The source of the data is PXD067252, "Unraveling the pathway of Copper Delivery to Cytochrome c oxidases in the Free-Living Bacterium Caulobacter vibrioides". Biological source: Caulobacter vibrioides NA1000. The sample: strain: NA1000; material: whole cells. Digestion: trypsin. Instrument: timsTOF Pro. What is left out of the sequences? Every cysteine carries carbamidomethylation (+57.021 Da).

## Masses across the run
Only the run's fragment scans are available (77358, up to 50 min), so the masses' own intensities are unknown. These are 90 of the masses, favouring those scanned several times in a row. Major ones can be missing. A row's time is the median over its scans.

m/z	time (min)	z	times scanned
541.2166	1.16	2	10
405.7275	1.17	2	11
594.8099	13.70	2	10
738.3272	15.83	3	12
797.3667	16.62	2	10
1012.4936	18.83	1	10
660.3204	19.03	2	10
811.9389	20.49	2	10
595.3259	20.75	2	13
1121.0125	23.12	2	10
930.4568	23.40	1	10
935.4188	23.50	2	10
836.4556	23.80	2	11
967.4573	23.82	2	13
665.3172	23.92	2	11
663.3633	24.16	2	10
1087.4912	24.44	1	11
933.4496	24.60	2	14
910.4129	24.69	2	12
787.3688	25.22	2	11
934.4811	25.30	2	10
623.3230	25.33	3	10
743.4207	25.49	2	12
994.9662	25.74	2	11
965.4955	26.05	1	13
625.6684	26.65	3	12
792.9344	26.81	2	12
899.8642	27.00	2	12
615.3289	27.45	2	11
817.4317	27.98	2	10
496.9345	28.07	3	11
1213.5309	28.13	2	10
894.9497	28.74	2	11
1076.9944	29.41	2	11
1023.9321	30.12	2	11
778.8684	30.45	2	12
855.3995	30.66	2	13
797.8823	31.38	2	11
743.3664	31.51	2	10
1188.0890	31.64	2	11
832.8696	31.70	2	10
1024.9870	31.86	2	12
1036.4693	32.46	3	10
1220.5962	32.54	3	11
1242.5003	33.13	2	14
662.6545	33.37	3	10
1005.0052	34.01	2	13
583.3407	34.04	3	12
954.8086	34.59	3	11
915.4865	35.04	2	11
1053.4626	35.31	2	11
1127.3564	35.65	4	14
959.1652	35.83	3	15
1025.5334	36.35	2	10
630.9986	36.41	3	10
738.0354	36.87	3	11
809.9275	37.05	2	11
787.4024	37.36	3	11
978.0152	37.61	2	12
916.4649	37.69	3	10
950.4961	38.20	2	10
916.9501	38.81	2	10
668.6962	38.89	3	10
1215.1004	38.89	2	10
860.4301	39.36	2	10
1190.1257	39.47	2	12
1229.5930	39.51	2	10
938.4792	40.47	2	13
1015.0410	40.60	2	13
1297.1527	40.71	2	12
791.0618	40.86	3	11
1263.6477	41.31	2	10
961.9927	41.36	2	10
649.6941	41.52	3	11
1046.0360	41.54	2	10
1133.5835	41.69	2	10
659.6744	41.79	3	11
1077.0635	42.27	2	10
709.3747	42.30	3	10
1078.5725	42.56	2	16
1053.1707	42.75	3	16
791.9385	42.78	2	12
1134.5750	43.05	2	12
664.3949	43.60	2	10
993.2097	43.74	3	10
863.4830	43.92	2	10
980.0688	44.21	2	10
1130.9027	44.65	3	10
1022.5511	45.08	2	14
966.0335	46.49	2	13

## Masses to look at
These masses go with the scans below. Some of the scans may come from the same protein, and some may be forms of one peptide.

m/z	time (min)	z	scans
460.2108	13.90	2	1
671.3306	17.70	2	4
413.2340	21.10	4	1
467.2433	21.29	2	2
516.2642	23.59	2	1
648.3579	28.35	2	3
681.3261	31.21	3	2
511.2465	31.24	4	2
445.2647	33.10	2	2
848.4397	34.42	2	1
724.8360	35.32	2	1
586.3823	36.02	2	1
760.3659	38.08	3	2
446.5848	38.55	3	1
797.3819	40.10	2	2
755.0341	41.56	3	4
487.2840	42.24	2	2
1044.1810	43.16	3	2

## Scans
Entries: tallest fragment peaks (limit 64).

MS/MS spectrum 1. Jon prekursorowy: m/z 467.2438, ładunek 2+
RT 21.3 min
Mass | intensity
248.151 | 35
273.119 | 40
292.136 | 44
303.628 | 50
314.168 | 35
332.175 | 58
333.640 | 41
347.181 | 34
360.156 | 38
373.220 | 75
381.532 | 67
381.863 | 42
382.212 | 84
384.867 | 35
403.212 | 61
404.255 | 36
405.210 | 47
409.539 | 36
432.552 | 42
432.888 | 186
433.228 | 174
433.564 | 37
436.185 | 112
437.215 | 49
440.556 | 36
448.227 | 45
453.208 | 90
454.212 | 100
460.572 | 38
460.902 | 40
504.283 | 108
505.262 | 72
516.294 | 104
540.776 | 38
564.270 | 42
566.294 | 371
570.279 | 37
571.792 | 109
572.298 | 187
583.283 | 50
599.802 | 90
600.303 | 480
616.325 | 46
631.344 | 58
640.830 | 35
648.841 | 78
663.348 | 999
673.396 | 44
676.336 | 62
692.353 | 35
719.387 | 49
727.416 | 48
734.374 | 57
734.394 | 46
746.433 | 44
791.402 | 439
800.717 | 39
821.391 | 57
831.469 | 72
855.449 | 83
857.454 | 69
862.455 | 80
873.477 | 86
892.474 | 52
Peaks accounted for: y3 +YDR = 453.208, y4 +L = 566.294, y5 +P = 663.348, y5++ = 332.175, y6 +A = 734.374, y7 +G = 791.402, y8 +A = 862.455, y2-NH3 = 273.119, y3-NH3 = 436.185
Assignment: AAGAPLYDR, 99%

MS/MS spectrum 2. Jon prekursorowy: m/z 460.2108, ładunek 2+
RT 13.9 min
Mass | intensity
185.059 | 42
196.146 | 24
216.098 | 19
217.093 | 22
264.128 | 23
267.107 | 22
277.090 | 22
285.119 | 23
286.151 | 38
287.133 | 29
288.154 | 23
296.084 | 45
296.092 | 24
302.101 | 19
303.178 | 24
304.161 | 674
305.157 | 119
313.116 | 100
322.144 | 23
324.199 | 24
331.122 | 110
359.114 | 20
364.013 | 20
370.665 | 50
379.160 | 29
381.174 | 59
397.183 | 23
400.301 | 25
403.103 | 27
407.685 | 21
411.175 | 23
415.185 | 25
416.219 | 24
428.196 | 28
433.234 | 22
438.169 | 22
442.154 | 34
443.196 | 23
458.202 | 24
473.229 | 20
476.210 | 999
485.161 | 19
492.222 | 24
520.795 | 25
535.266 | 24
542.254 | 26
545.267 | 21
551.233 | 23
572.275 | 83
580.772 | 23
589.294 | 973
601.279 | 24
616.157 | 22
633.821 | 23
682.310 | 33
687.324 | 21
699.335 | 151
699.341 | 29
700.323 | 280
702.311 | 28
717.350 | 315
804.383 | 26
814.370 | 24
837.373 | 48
Peaks accounted for: y2 +ER = 304.161, y4 +GD = 476.210, y5 +L = 589.294, y6 +Q = 717.350, y7 +S = 804.383, b3 +DSQ = 331.122, y2-H2O = 286.151, y2-NH3 = 287.133, y4-H2O = 458.202, y6-H2O = 699.341, y6-NH3 = 700.323, b3-H2O = 313.116, internal-SQ = 216.098
Assignment: DSQLGDER, 99%

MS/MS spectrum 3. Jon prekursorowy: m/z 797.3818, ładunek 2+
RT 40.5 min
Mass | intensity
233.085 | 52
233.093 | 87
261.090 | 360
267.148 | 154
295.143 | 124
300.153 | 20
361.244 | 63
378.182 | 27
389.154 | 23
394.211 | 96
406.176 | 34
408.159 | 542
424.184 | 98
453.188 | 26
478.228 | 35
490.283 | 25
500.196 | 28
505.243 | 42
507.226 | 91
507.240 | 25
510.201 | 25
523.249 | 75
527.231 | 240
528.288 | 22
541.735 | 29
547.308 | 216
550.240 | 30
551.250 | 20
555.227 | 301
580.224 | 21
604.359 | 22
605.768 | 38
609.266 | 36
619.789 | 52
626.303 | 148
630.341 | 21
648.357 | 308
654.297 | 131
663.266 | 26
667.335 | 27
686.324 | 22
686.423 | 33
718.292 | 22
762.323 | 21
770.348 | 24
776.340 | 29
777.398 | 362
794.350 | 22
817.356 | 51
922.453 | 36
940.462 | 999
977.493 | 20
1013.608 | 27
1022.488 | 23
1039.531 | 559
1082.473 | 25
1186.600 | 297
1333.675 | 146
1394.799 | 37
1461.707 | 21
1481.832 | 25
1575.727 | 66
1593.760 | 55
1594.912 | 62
Peaks accounted for: y3 +TIK = 361.244, y4 +E = 490.283, y5 +G = 547.308, y6 +T = 648.357, y7 +E = 777.398, y8 +Y = 940.462, y9 +V = 1039.531, y10 +F = 1186.600, y11 +F = 1333.675, y11++ = 667.335, b2 +ME = 261.090, b3 +F = 408.159, b4 +F = 555.227, b5 +V = 654.297, b6 +Y = 817.356, y6-H2O = 630.341, y8-H2O = 922.453, a2 = 233.093, a4 = 527.231, a5 = 626.303, p = 1593.760, internal-FF-CO = 267.148, internal-FF = 295.143, internal-FFV = 394.211, internal-EFF-H2O = 406.176, internal-EFF = 424.184
Assignment: MEFFVYETGETIK, 99%

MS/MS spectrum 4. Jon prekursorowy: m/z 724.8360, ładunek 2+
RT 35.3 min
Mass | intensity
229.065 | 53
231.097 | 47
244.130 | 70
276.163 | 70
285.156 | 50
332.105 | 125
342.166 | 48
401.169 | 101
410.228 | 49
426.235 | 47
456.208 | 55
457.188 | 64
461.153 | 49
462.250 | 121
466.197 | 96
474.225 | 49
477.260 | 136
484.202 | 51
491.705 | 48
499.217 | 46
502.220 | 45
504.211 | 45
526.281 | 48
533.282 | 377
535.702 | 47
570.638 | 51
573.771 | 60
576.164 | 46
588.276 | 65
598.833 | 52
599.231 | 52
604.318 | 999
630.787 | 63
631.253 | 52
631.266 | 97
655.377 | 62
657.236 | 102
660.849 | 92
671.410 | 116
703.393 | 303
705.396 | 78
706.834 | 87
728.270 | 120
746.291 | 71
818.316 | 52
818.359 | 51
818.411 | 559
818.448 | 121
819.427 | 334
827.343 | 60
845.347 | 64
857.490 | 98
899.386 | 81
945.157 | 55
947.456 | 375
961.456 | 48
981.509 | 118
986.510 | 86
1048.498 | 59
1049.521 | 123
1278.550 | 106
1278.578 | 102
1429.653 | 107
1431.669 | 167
Peaks accounted for: y2 +TR = 276.163, y3 +W = 462.250, y4 +A = 533.282, y5 +A = 604.318, y6 +V = 703.393, y7 +D = 818.411, y8 +E = 947.456, y8++ = 474.225, y9 +T = 1048.498, y11 +DD = 1278.550, b4 = 401.169, b5 +T = 502.220, b6 +E = 631.253, b7 +D = 746.291, b8 +V = 845.347, y11-H2O++ = 630.787, y11-NH3++ = 631.266, b5-H2O = 484.202, b7-H2O = 728.270, b8-H2O = 827.343, internal-TE = 231.097, internal-DDTE = 461.153
Assignment: GLDDTEDVAAWTR, 99%

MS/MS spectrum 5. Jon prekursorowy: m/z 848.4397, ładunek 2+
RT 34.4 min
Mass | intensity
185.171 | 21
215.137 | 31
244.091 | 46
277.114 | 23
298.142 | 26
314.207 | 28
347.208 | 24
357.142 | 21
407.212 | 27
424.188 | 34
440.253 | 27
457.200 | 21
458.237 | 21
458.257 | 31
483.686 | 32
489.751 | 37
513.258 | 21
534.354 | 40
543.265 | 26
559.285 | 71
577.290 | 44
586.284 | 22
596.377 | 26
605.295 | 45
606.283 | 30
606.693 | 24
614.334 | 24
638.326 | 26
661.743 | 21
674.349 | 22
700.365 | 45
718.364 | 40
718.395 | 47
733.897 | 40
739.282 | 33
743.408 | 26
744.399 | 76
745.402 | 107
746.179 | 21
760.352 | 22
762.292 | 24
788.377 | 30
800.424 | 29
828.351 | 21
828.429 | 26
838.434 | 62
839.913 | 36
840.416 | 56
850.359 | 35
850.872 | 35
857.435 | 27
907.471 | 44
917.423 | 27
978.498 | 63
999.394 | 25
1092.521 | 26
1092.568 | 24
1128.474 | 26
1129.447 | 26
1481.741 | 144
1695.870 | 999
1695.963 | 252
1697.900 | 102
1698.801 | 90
Peaks accounted for: y3 +ATR = 347.208, y5 +PD = 559.285, y7 +GK = 744.399, y8 +Y = 907.471, y9 +A = 978.498, y9++ = 489.751, y13 = 1481.741, b2 +TL = 215.137, b5 +FEN = 605.295, b6 +I = 718.364, b6-H2O = 700.365, p-NH3++ = 839.913, p = 1695.870, p-NH3++ 13C = 840.416
Assignment: TLFENIAYGKPDATR, 99%

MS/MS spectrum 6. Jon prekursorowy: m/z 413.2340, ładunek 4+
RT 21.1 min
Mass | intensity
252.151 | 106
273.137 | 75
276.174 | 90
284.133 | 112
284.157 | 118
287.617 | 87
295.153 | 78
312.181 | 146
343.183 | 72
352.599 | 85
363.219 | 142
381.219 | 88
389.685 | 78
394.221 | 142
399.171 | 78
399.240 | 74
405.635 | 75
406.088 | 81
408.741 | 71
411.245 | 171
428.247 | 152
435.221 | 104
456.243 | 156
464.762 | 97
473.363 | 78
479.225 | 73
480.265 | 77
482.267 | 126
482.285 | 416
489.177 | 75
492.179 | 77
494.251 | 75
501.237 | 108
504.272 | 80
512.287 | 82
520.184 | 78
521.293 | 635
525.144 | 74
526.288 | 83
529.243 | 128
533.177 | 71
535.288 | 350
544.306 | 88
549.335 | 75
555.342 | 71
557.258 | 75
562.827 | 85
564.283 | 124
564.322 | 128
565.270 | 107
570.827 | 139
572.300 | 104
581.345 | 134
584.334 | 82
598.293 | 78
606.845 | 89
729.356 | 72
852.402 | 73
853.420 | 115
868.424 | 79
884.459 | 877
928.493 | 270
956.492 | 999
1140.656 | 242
Peaks accounted for: y2 +HR = 312.181, y3 +V = 411.245, y4 +A = 482.285, y5 +V = 581.345, b9 = 956.492, b10++ +I = 535.288, y2-NH3 = 295.153, y3-NH3 = 394.221, y5-NH3 = 564.322, b5-NH3 = 482.267, b8-NH3 = 868.424, b10-H2O++ = 526.288, a9 = 928.493
Assignment: RATVADRDAIVAVHR, 90%

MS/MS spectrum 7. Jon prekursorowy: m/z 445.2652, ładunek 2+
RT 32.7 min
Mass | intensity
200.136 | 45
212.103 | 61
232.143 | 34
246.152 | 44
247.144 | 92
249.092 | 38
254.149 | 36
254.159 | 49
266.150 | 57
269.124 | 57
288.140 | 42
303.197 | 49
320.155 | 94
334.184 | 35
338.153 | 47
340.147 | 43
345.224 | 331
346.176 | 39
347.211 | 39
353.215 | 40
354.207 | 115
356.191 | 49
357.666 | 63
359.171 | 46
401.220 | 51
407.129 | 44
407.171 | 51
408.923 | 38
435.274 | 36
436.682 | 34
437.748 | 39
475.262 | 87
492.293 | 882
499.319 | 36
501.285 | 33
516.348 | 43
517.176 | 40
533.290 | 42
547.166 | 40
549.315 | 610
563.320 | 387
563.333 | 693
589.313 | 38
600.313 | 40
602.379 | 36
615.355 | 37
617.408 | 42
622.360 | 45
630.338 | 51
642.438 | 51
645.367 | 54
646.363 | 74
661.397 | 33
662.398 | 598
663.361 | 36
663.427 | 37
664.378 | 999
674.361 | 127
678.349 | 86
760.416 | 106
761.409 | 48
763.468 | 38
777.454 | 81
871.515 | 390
Peaks accounted for: y3 +VAR = 345.224, y4 +F = 492.293, y5 +G = 549.315, y6 +L = 662.398, y4-NH3 = 475.262, y6-NH3 = 645.367, a2 = 200.136
Assignment: QVLGFVAR, 99%

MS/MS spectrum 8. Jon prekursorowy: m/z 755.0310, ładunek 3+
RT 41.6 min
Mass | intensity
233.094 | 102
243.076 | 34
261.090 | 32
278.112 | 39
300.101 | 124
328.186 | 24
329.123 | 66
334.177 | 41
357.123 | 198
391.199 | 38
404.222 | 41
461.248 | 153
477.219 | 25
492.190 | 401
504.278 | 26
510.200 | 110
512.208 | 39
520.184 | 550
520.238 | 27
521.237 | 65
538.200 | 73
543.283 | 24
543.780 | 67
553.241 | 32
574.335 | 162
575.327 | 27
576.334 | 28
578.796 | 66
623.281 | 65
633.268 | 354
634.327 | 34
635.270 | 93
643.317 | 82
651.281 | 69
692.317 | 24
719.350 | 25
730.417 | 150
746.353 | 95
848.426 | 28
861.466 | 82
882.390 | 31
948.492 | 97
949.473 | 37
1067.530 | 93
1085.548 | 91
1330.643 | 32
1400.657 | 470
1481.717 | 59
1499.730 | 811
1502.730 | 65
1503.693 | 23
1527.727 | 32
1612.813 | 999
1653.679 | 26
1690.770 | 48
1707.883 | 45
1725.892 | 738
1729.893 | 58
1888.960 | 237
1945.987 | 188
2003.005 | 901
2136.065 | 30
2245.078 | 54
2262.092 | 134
Peaks accounted for: y4 = 404.222, y5 +G = 461.248, y6 +L = 574.335, y8 +GV = 730.417, y9 +M = 861.466, y10 +S = 948.492, y11 +H = 1085.548, y11++ = 543.283, y12++ +A = 578.796, y13++ +E = 643.317, y14 +D = 1400.657, y15 +V = 1499.730, y16 +L = 1612.813, y17 +L = 1725.892, y18 +Y = 1888.960, y19 +G = 1945.987, y20 +G = 2003.005, y21++ +M = 1067.530, b2 +EM = 261.090, b5 +GGY = 538.200, b6 +L = 651.281, y13-H2O++ = 634.327, y14-NH3++ = 692.317, y15-H2O = 1481.717, y17-H2O = 1707.883, b2-H2O = 243.076, b3-H2O = 300.101, b4-H2O = 357.123, b5-H2O = 520.184, b6-H2O = 633.268, b7-H2O = 746.353, a2 = 233.094, a5 = 510.200, internal-GGY = 278.112, internal-LVD = 328.186, internal-GYL = 334.177, internal-GGYL = 391.199
Assignment: EMGGYLLVDEAHSMGVLGATGR, 99%

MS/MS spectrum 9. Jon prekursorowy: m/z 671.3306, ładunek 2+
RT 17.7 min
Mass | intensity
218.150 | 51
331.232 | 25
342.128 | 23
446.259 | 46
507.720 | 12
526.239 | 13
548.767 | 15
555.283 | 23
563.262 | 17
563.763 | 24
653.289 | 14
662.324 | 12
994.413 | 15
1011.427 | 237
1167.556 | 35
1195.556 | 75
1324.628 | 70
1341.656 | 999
Peaks accounted for: y2 +AK = 218.150, y3 +L = 331.232, y4 +D = 446.259, b4 = 555.283, b8 = 1011.427, b10 +LA = 1195.556, b5-NH3 = 653.289, b8-NH3 = 994.413, a10 = 1167.556, p-H2O++ = 662.324, p = 1341.656, internal-DPE = 342.128
Assignment: FRHNDPEDLAK, 99%

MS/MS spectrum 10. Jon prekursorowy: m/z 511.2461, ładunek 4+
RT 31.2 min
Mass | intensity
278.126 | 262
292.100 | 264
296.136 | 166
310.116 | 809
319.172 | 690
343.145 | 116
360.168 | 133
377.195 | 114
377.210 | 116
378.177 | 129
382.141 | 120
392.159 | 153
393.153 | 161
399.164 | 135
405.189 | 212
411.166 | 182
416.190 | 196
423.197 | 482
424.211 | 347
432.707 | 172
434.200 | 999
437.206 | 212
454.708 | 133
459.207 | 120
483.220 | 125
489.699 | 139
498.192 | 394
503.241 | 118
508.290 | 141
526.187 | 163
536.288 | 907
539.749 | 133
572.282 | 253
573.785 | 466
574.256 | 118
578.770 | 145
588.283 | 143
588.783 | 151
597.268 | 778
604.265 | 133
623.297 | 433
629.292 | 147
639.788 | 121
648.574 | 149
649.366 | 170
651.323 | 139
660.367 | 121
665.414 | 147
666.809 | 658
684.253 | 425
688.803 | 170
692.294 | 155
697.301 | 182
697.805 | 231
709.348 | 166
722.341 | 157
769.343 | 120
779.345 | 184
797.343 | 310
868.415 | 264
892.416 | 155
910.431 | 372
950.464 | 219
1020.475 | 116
Peaks accounted for: y3 +GSR = 319.172, y4 +D = 434.200, y5 +Y = 597.268, y8 +ASI = 868.415, y9++ +H = 503.241, y11++ +DS = 604.265, y12++ +A = 639.788, y13++ +D = 697.301, b3 +GDH = 310.116, b4 +L = 423.197, b5 +I = 536.288, b6 +L = 649.366, b9 +DAD = 950.464, b12++ +SHA = 623.297, b13++ +S = 666.809, y4-H2O = 416.190, b3-H2O = 292.100, b4-H2O = 405.189, b11-H2O++ = 578.770, a5 = 508.290, internal-SHA-H2O = 278.126, internal-SHA = 296.136, y13++ 13C = 697.805
Assignment: GDHLILDADSHASIYDGSR, 99%

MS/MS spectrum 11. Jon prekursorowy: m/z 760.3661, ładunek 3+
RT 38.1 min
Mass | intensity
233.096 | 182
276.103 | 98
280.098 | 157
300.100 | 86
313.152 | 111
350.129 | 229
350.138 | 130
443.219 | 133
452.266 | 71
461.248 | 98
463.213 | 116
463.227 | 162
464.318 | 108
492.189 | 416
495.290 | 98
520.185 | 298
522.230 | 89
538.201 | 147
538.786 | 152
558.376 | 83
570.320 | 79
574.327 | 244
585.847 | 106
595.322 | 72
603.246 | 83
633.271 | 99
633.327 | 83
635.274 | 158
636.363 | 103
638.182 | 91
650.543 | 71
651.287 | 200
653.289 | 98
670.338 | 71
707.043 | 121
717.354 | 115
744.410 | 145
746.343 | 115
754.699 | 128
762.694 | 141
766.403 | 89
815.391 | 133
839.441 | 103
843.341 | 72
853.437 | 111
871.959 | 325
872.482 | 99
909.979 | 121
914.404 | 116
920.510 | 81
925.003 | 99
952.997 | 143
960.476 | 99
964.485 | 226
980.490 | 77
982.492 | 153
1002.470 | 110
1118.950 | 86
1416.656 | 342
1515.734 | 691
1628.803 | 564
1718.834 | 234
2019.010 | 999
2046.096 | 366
Against scan 8, the neutral mass is about 16.01 Da heavier. Recurring here: scan 8's b5, b6, y5 and y6. Shifted by that mass: scan 8's y10 to 964.485, y14 to 1416.656, y15 to 1515.734, y16 to 1628.803, y20 to 2019.010.
Peaks accounted for: y5 = 461.248, y6 +L = 574.327, y10 = 964.485, y14 = 1416.656, y15 +V = 1515.734, y16 +L = 1628.803, y18++ +YL = 952.997, y20 +GG = 2019.010, y21+++ +M = 717.354, b5 = 538.201, b6 +L = 651.287, b3-H2O = 300.100, b5-H2O = 520.185, b6-H2O = 633.271, b7-H2O = 746.343, a2 = 233.096, p-NH3+++ = 754.699
Assignment: EMGGYLLVDEAHSM(ox)GVLGATGR, 90%

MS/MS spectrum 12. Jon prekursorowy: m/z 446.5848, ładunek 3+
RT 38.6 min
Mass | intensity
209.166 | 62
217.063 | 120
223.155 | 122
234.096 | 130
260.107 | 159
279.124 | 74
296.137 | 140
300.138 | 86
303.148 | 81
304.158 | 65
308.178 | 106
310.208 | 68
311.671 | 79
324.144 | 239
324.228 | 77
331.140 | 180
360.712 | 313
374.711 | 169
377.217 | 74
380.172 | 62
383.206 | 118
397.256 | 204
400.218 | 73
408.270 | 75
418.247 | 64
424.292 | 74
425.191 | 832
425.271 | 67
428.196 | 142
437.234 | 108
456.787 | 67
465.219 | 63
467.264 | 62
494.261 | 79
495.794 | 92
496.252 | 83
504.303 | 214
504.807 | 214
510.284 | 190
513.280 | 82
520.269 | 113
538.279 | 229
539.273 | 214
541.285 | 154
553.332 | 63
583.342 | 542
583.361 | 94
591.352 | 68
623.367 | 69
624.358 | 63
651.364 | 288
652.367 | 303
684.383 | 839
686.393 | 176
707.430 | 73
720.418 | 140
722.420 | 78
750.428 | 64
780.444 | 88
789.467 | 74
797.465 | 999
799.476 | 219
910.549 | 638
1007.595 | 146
Peaks accounted for: y3 +HIK = 397.256, y4 +W = 583.342, y5 +T = 684.383, y6 +I = 797.465, y7 +L = 910.549, y8 +P = 1007.595, y8++ = 504.303, b3 +AMG = 260.107, b4 +A = 331.140, b5 +P = 428.196, b6 +L = 541.285, y6-NH3 = 780.444, y8-NH3++ = 495.794, a4 = 303.148, internal-PLI = 324.228, internal-TWH = 425.191, internal-ITWH = 538.279, y8++ 13C = 504.807
Assignment: AMGAPLITWHIK, 99%

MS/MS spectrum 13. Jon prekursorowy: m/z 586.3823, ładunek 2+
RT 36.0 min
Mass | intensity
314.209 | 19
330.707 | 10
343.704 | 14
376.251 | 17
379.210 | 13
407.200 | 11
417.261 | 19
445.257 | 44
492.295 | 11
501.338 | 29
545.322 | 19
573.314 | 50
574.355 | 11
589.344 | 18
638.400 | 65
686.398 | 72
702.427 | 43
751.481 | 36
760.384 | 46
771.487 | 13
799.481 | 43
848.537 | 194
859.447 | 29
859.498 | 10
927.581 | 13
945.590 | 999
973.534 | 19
Peaks accounted for: y5 = 501.338, y6 +H = 638.400, y7 +L = 751.481, y7++ = 376.251, y8 +P = 848.537, y9 +P = 945.590, b8 = 799.481, a8 = 771.487, internal-LHGA = 379.210, internal-PPLH = 445.257, internal-PPLHGA = 573.314, internal-PLHGAL = 589.344
Assignment: LIPPLHGALLK, 99%

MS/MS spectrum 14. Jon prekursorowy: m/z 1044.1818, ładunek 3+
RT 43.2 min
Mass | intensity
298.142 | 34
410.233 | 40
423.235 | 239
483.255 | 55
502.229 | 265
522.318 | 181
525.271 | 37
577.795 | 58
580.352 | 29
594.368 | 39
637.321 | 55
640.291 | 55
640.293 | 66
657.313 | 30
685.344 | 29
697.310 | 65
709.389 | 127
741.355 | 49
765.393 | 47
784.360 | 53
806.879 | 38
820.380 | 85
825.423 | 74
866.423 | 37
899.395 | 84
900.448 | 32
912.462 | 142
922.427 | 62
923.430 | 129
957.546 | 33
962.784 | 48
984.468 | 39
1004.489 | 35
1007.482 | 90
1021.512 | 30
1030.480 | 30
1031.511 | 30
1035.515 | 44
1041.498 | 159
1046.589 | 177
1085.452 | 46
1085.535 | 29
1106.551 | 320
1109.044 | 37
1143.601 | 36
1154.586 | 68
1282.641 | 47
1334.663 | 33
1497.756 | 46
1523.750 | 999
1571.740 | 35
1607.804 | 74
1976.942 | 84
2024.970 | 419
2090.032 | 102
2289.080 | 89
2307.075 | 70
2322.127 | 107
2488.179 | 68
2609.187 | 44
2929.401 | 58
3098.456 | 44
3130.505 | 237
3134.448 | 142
Peaks accounted for: y3 +TFR = 423.235, y5 +DV = 637.321, y6 +Q = 765.393, y7 +F = 912.462, y8 +E = 1041.498, y9 +I = 1154.586, y9++ = 577.795, y11 +GA = 1282.641, y12++ +S = 685.344, y14 +PG = 1523.750, y18 = 2024.970, y21 +PNA = 2307.075, b4 = 410.233, b6 +IA = 594.368, b7 +D = 709.389, b10 +DPN = 1035.515, b11 +A = 1106.551, b20 = 1976.942, b21 +I = 2090.032, b25 = 2609.187, y18-NH3++ = 1004.489, y21-H2O = 2289.080, y27-NH3 = 2929.401, p = 3130.505, internal-APE = 298.142, internal-PGSGAI = 483.255, internal-PEFQ = 502.229, internal-PQIAD = 525.271, internal-PQIADD = 640.293
Assignment: LAPQIADDPNAPEFQPGSGAIEFQDVTFR, 99%

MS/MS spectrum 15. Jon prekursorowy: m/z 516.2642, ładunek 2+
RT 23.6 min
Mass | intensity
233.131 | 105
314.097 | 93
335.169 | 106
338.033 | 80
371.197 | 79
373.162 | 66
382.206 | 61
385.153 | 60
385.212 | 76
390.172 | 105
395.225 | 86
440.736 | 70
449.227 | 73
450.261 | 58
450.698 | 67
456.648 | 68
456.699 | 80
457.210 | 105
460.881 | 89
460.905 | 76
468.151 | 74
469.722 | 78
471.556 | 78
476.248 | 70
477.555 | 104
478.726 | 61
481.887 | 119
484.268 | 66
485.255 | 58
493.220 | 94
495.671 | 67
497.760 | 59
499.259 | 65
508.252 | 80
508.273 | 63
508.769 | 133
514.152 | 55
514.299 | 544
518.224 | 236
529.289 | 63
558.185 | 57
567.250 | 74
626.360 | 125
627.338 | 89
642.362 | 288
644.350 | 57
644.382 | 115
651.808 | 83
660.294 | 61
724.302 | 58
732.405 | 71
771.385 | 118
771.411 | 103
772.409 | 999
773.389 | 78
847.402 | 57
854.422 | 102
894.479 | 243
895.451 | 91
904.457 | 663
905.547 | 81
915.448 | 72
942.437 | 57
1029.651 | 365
Peaks accounted for: y4 = 514.299, y5 +Q = 642.362, y6 +E = 771.411, b3 +M(ox)IE = 390.172, b4 +Q = 518.224, a2 = 233.131, p-CH4SO++ = 484.268
Assignment: M(ox)IEQPELR, 90%

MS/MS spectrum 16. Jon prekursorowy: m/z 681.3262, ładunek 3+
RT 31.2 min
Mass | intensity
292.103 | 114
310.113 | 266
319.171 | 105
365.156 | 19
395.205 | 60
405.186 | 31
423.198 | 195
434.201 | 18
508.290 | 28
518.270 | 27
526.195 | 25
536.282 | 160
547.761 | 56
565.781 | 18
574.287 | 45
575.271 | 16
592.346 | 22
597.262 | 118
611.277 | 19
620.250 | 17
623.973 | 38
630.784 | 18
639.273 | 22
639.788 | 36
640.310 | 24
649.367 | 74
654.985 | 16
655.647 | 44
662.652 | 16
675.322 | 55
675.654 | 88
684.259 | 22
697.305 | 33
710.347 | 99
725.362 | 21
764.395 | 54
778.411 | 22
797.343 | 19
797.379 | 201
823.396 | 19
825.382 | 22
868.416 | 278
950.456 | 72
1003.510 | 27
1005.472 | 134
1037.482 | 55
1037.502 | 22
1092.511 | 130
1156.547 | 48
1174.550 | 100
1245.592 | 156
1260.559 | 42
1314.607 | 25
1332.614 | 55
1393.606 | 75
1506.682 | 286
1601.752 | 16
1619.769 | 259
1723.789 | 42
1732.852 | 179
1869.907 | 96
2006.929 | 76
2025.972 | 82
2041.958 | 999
Same neutral mass as scan 10, in a different charge state and at about the same time. Shared peaks include that scan's b6, b9, y3, y4, y5, y8, y12++ and y13++.
Peaks accounted for: y3 +GSR = 319.171, y4 +D = 434.201, y5 +Y = 597.262, y6 +I = 710.347, y7 +S = 797.379, y8 +A = 868.416, y9 +H = 1005.472, y10 +S = 1092.511, y12++ +AD = 639.788, y13 +D = 1393.606, y13++ = 697.305, y14 +L = 1506.682, y15 +I = 1619.769, y16 +L = 1732.852, y17 +H = 1869.907, y17+++ = 623.973, b3 +GDH = 310.113, b4 +L = 423.198, b5 +I = 536.282, b6 +L = 649.367, b7 +D = 764.395, b9 +AD = 950.456, b10 +S = 1037.482, b11 +H = 1174.550, b12 +A = 1245.592, b13 +S = 1332.614, b16 +IYD = 1723.789, y12-H2O = 1260.559, y12-H2O++ = 630.784, y15-H2O = 1601.752, b3-H2O = 292.103, b4-H2O = 405.186, b5-H2O = 518.270, b11-H2O = 1156.547, b13-H2O = 1314.607, a4 = 395.205, a5 = 508.290, p-H2O+++ = 675.322, p-NH3+++ = 675.654, p = 2041.958
Assignment: GDHLILDADSHASIYDGSR, 99%

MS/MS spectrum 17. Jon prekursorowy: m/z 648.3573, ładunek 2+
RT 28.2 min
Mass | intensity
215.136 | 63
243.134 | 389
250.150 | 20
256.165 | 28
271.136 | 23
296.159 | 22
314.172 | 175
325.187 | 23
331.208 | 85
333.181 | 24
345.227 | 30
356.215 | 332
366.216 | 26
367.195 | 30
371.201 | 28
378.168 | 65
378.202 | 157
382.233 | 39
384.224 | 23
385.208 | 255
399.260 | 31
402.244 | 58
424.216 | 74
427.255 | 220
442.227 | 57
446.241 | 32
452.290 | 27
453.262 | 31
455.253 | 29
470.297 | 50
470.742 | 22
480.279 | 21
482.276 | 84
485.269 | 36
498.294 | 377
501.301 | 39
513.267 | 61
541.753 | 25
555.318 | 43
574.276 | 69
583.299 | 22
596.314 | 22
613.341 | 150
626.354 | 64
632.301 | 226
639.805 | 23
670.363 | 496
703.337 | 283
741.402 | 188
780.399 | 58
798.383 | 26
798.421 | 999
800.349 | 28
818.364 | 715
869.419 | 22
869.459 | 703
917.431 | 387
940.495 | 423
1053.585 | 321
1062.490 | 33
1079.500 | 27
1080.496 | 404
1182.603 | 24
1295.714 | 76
Peaks accounted for: y3 +AVR = 345.227, y4 +G = 402.244, y6 +NP = 613.341, y7 +G = 670.363, y8 +A = 741.402, y8++ = 371.201, y9 +G = 798.421, y10 +A = 869.459, y11 +A = 940.495, y11++ = 470.742, y12 +L = 1053.585, y13 +E = 1182.603, b2 +IE = 243.134, b3 +L = 356.215, b4 +A = 427.255, b5 +A = 498.294, b6 +G = 555.318, b7 +A = 626.354, y5-NH3 = 482.276, y6-NH3 = 596.314, y13-NH3++ = 583.299, b5-H2O = 480.279, b9-NH3 = 780.399, a2 = 215.136, a4 = 399.260, a5 = 470.297, p = 1295.714, internal-LAA = 256.165, internal-ELA-H2O = 296.159, internal-ELA = 314.172, internal-PGAV = 325.187, internal-ELAA = 385.208
Assignment: IELAAGAGNPGAVR, 99%
Probable co-eluting peptide: TLYVDAGEDGVR, 2+, precursor 647.82. Ions: y3 = 331.208, b3 = 378.202, y6 = 632.301, y7 = 703.337, y8 = 818.364, y9 = 917.431, y10 = 1080.496

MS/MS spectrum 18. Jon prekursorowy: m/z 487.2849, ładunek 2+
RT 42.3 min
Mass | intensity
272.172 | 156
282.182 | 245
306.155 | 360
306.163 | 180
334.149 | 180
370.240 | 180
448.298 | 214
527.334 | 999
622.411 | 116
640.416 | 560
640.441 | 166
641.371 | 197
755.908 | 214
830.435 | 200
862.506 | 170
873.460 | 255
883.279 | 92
Peaks accounted for: y5 = 527.334, y6 +I = 640.416, b2 +FW = 334.149, a2 = 306.163, internal-PLA = 282.182
Assignment: FWIPLAAR, 90%

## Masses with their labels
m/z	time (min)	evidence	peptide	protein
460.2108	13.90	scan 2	DSQLGDER	ATP-dependent protease subunit (A0A0H3C7K1)
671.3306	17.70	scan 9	FRHNDPEDLAK	spt
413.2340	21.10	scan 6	RATVADRDAIVAVHR	RimI-like acetyltransferase (A0A0H3C8J2)
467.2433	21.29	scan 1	AAGAPLYDR	Multidrug resistance ABC transporter, ATP-binding and permease components (A0A0H3CF72)
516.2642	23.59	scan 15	M(ox)IEQPELR	spt
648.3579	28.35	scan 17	IELAAGAGNPGAVR	RimI-like acetyltransferase (A0A0H3C8J2)
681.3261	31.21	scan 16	GDHLILDADSHASIYDGSR	spt
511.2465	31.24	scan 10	GDHLILDADSHASIYDGSR	spt
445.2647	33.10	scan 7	QVLGFVAR	Multidrug resistance ABC transporter, ATP-binding and permease components (A0A0H3CF72)
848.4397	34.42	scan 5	TLFENIAYGKPDATR	Multidrug resistance ABC transporter, ATP-binding and permease components (A0A0H3CF72)
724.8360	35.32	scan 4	GLDDTEDVAAWTR	Multidrug resistance ABC transporter, ATP-binding and permease components (A0A0H3CF72)
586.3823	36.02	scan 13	LIPPLHGALLK	ATP-dependent protease subunit (A0A0H3C7K1)
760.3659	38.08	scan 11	EMGGYLLVDEAHSM(ox)GVLGATGR	spt
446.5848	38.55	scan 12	AMGAPLITWHIK	ATP-dependent protease subunit (A0A0H3C7K1)
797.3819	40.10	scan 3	MEFFVYETGETIK	ATP-dependent protease subunit (A0A0H3C7K1)
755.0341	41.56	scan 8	EMGGYLLVDEAHSMGVLGATGR	spt
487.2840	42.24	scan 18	FWIPLAAR	Multidrug resistance ABC transporter, ATP-binding and permease components (A0A0H3CF72)
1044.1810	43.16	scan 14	LAPQIADDPNAPEFQPGSGAIEFQDVTFR	Multidrug resistance ABC transporter, ATP-binding and permease components (A0A0H3CF72)

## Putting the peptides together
- Scans 1, 4, 5, 7, 14 and 18: 6 peptides of Multidrug resistance ABC transporter, ATP-binding and permease components (CCNA_03533, A0A0H3CF72). These scans cover residues 22-29, 100-107, 324-365, 368-376 and 447-461 of its 597 residues.
- Scans 2, 3, 12 and 13: 4 peptides of ATP-dependent protease subunit (CCNA_01522, A0A0H3C7K1). These scans cover residues 51-62, 82-89, 137-149 and 253-263 of its 289 residues.
- Scans 6 and 17: 2 peptides of RimI-like acetyltransferase (CCNA_01681, A0A0H3C8J2). These scans cover residues 7-21 and 117-130 of its 168 residues.
- Scans 8, 9, 10, 11, 15 and 16: 4 peptides of Serine palmitoyltransferase (spt, A0A0H3C7E9). These scans cover residues 127-145, 154-164, 202-223 and 291-298 of its 404 residues.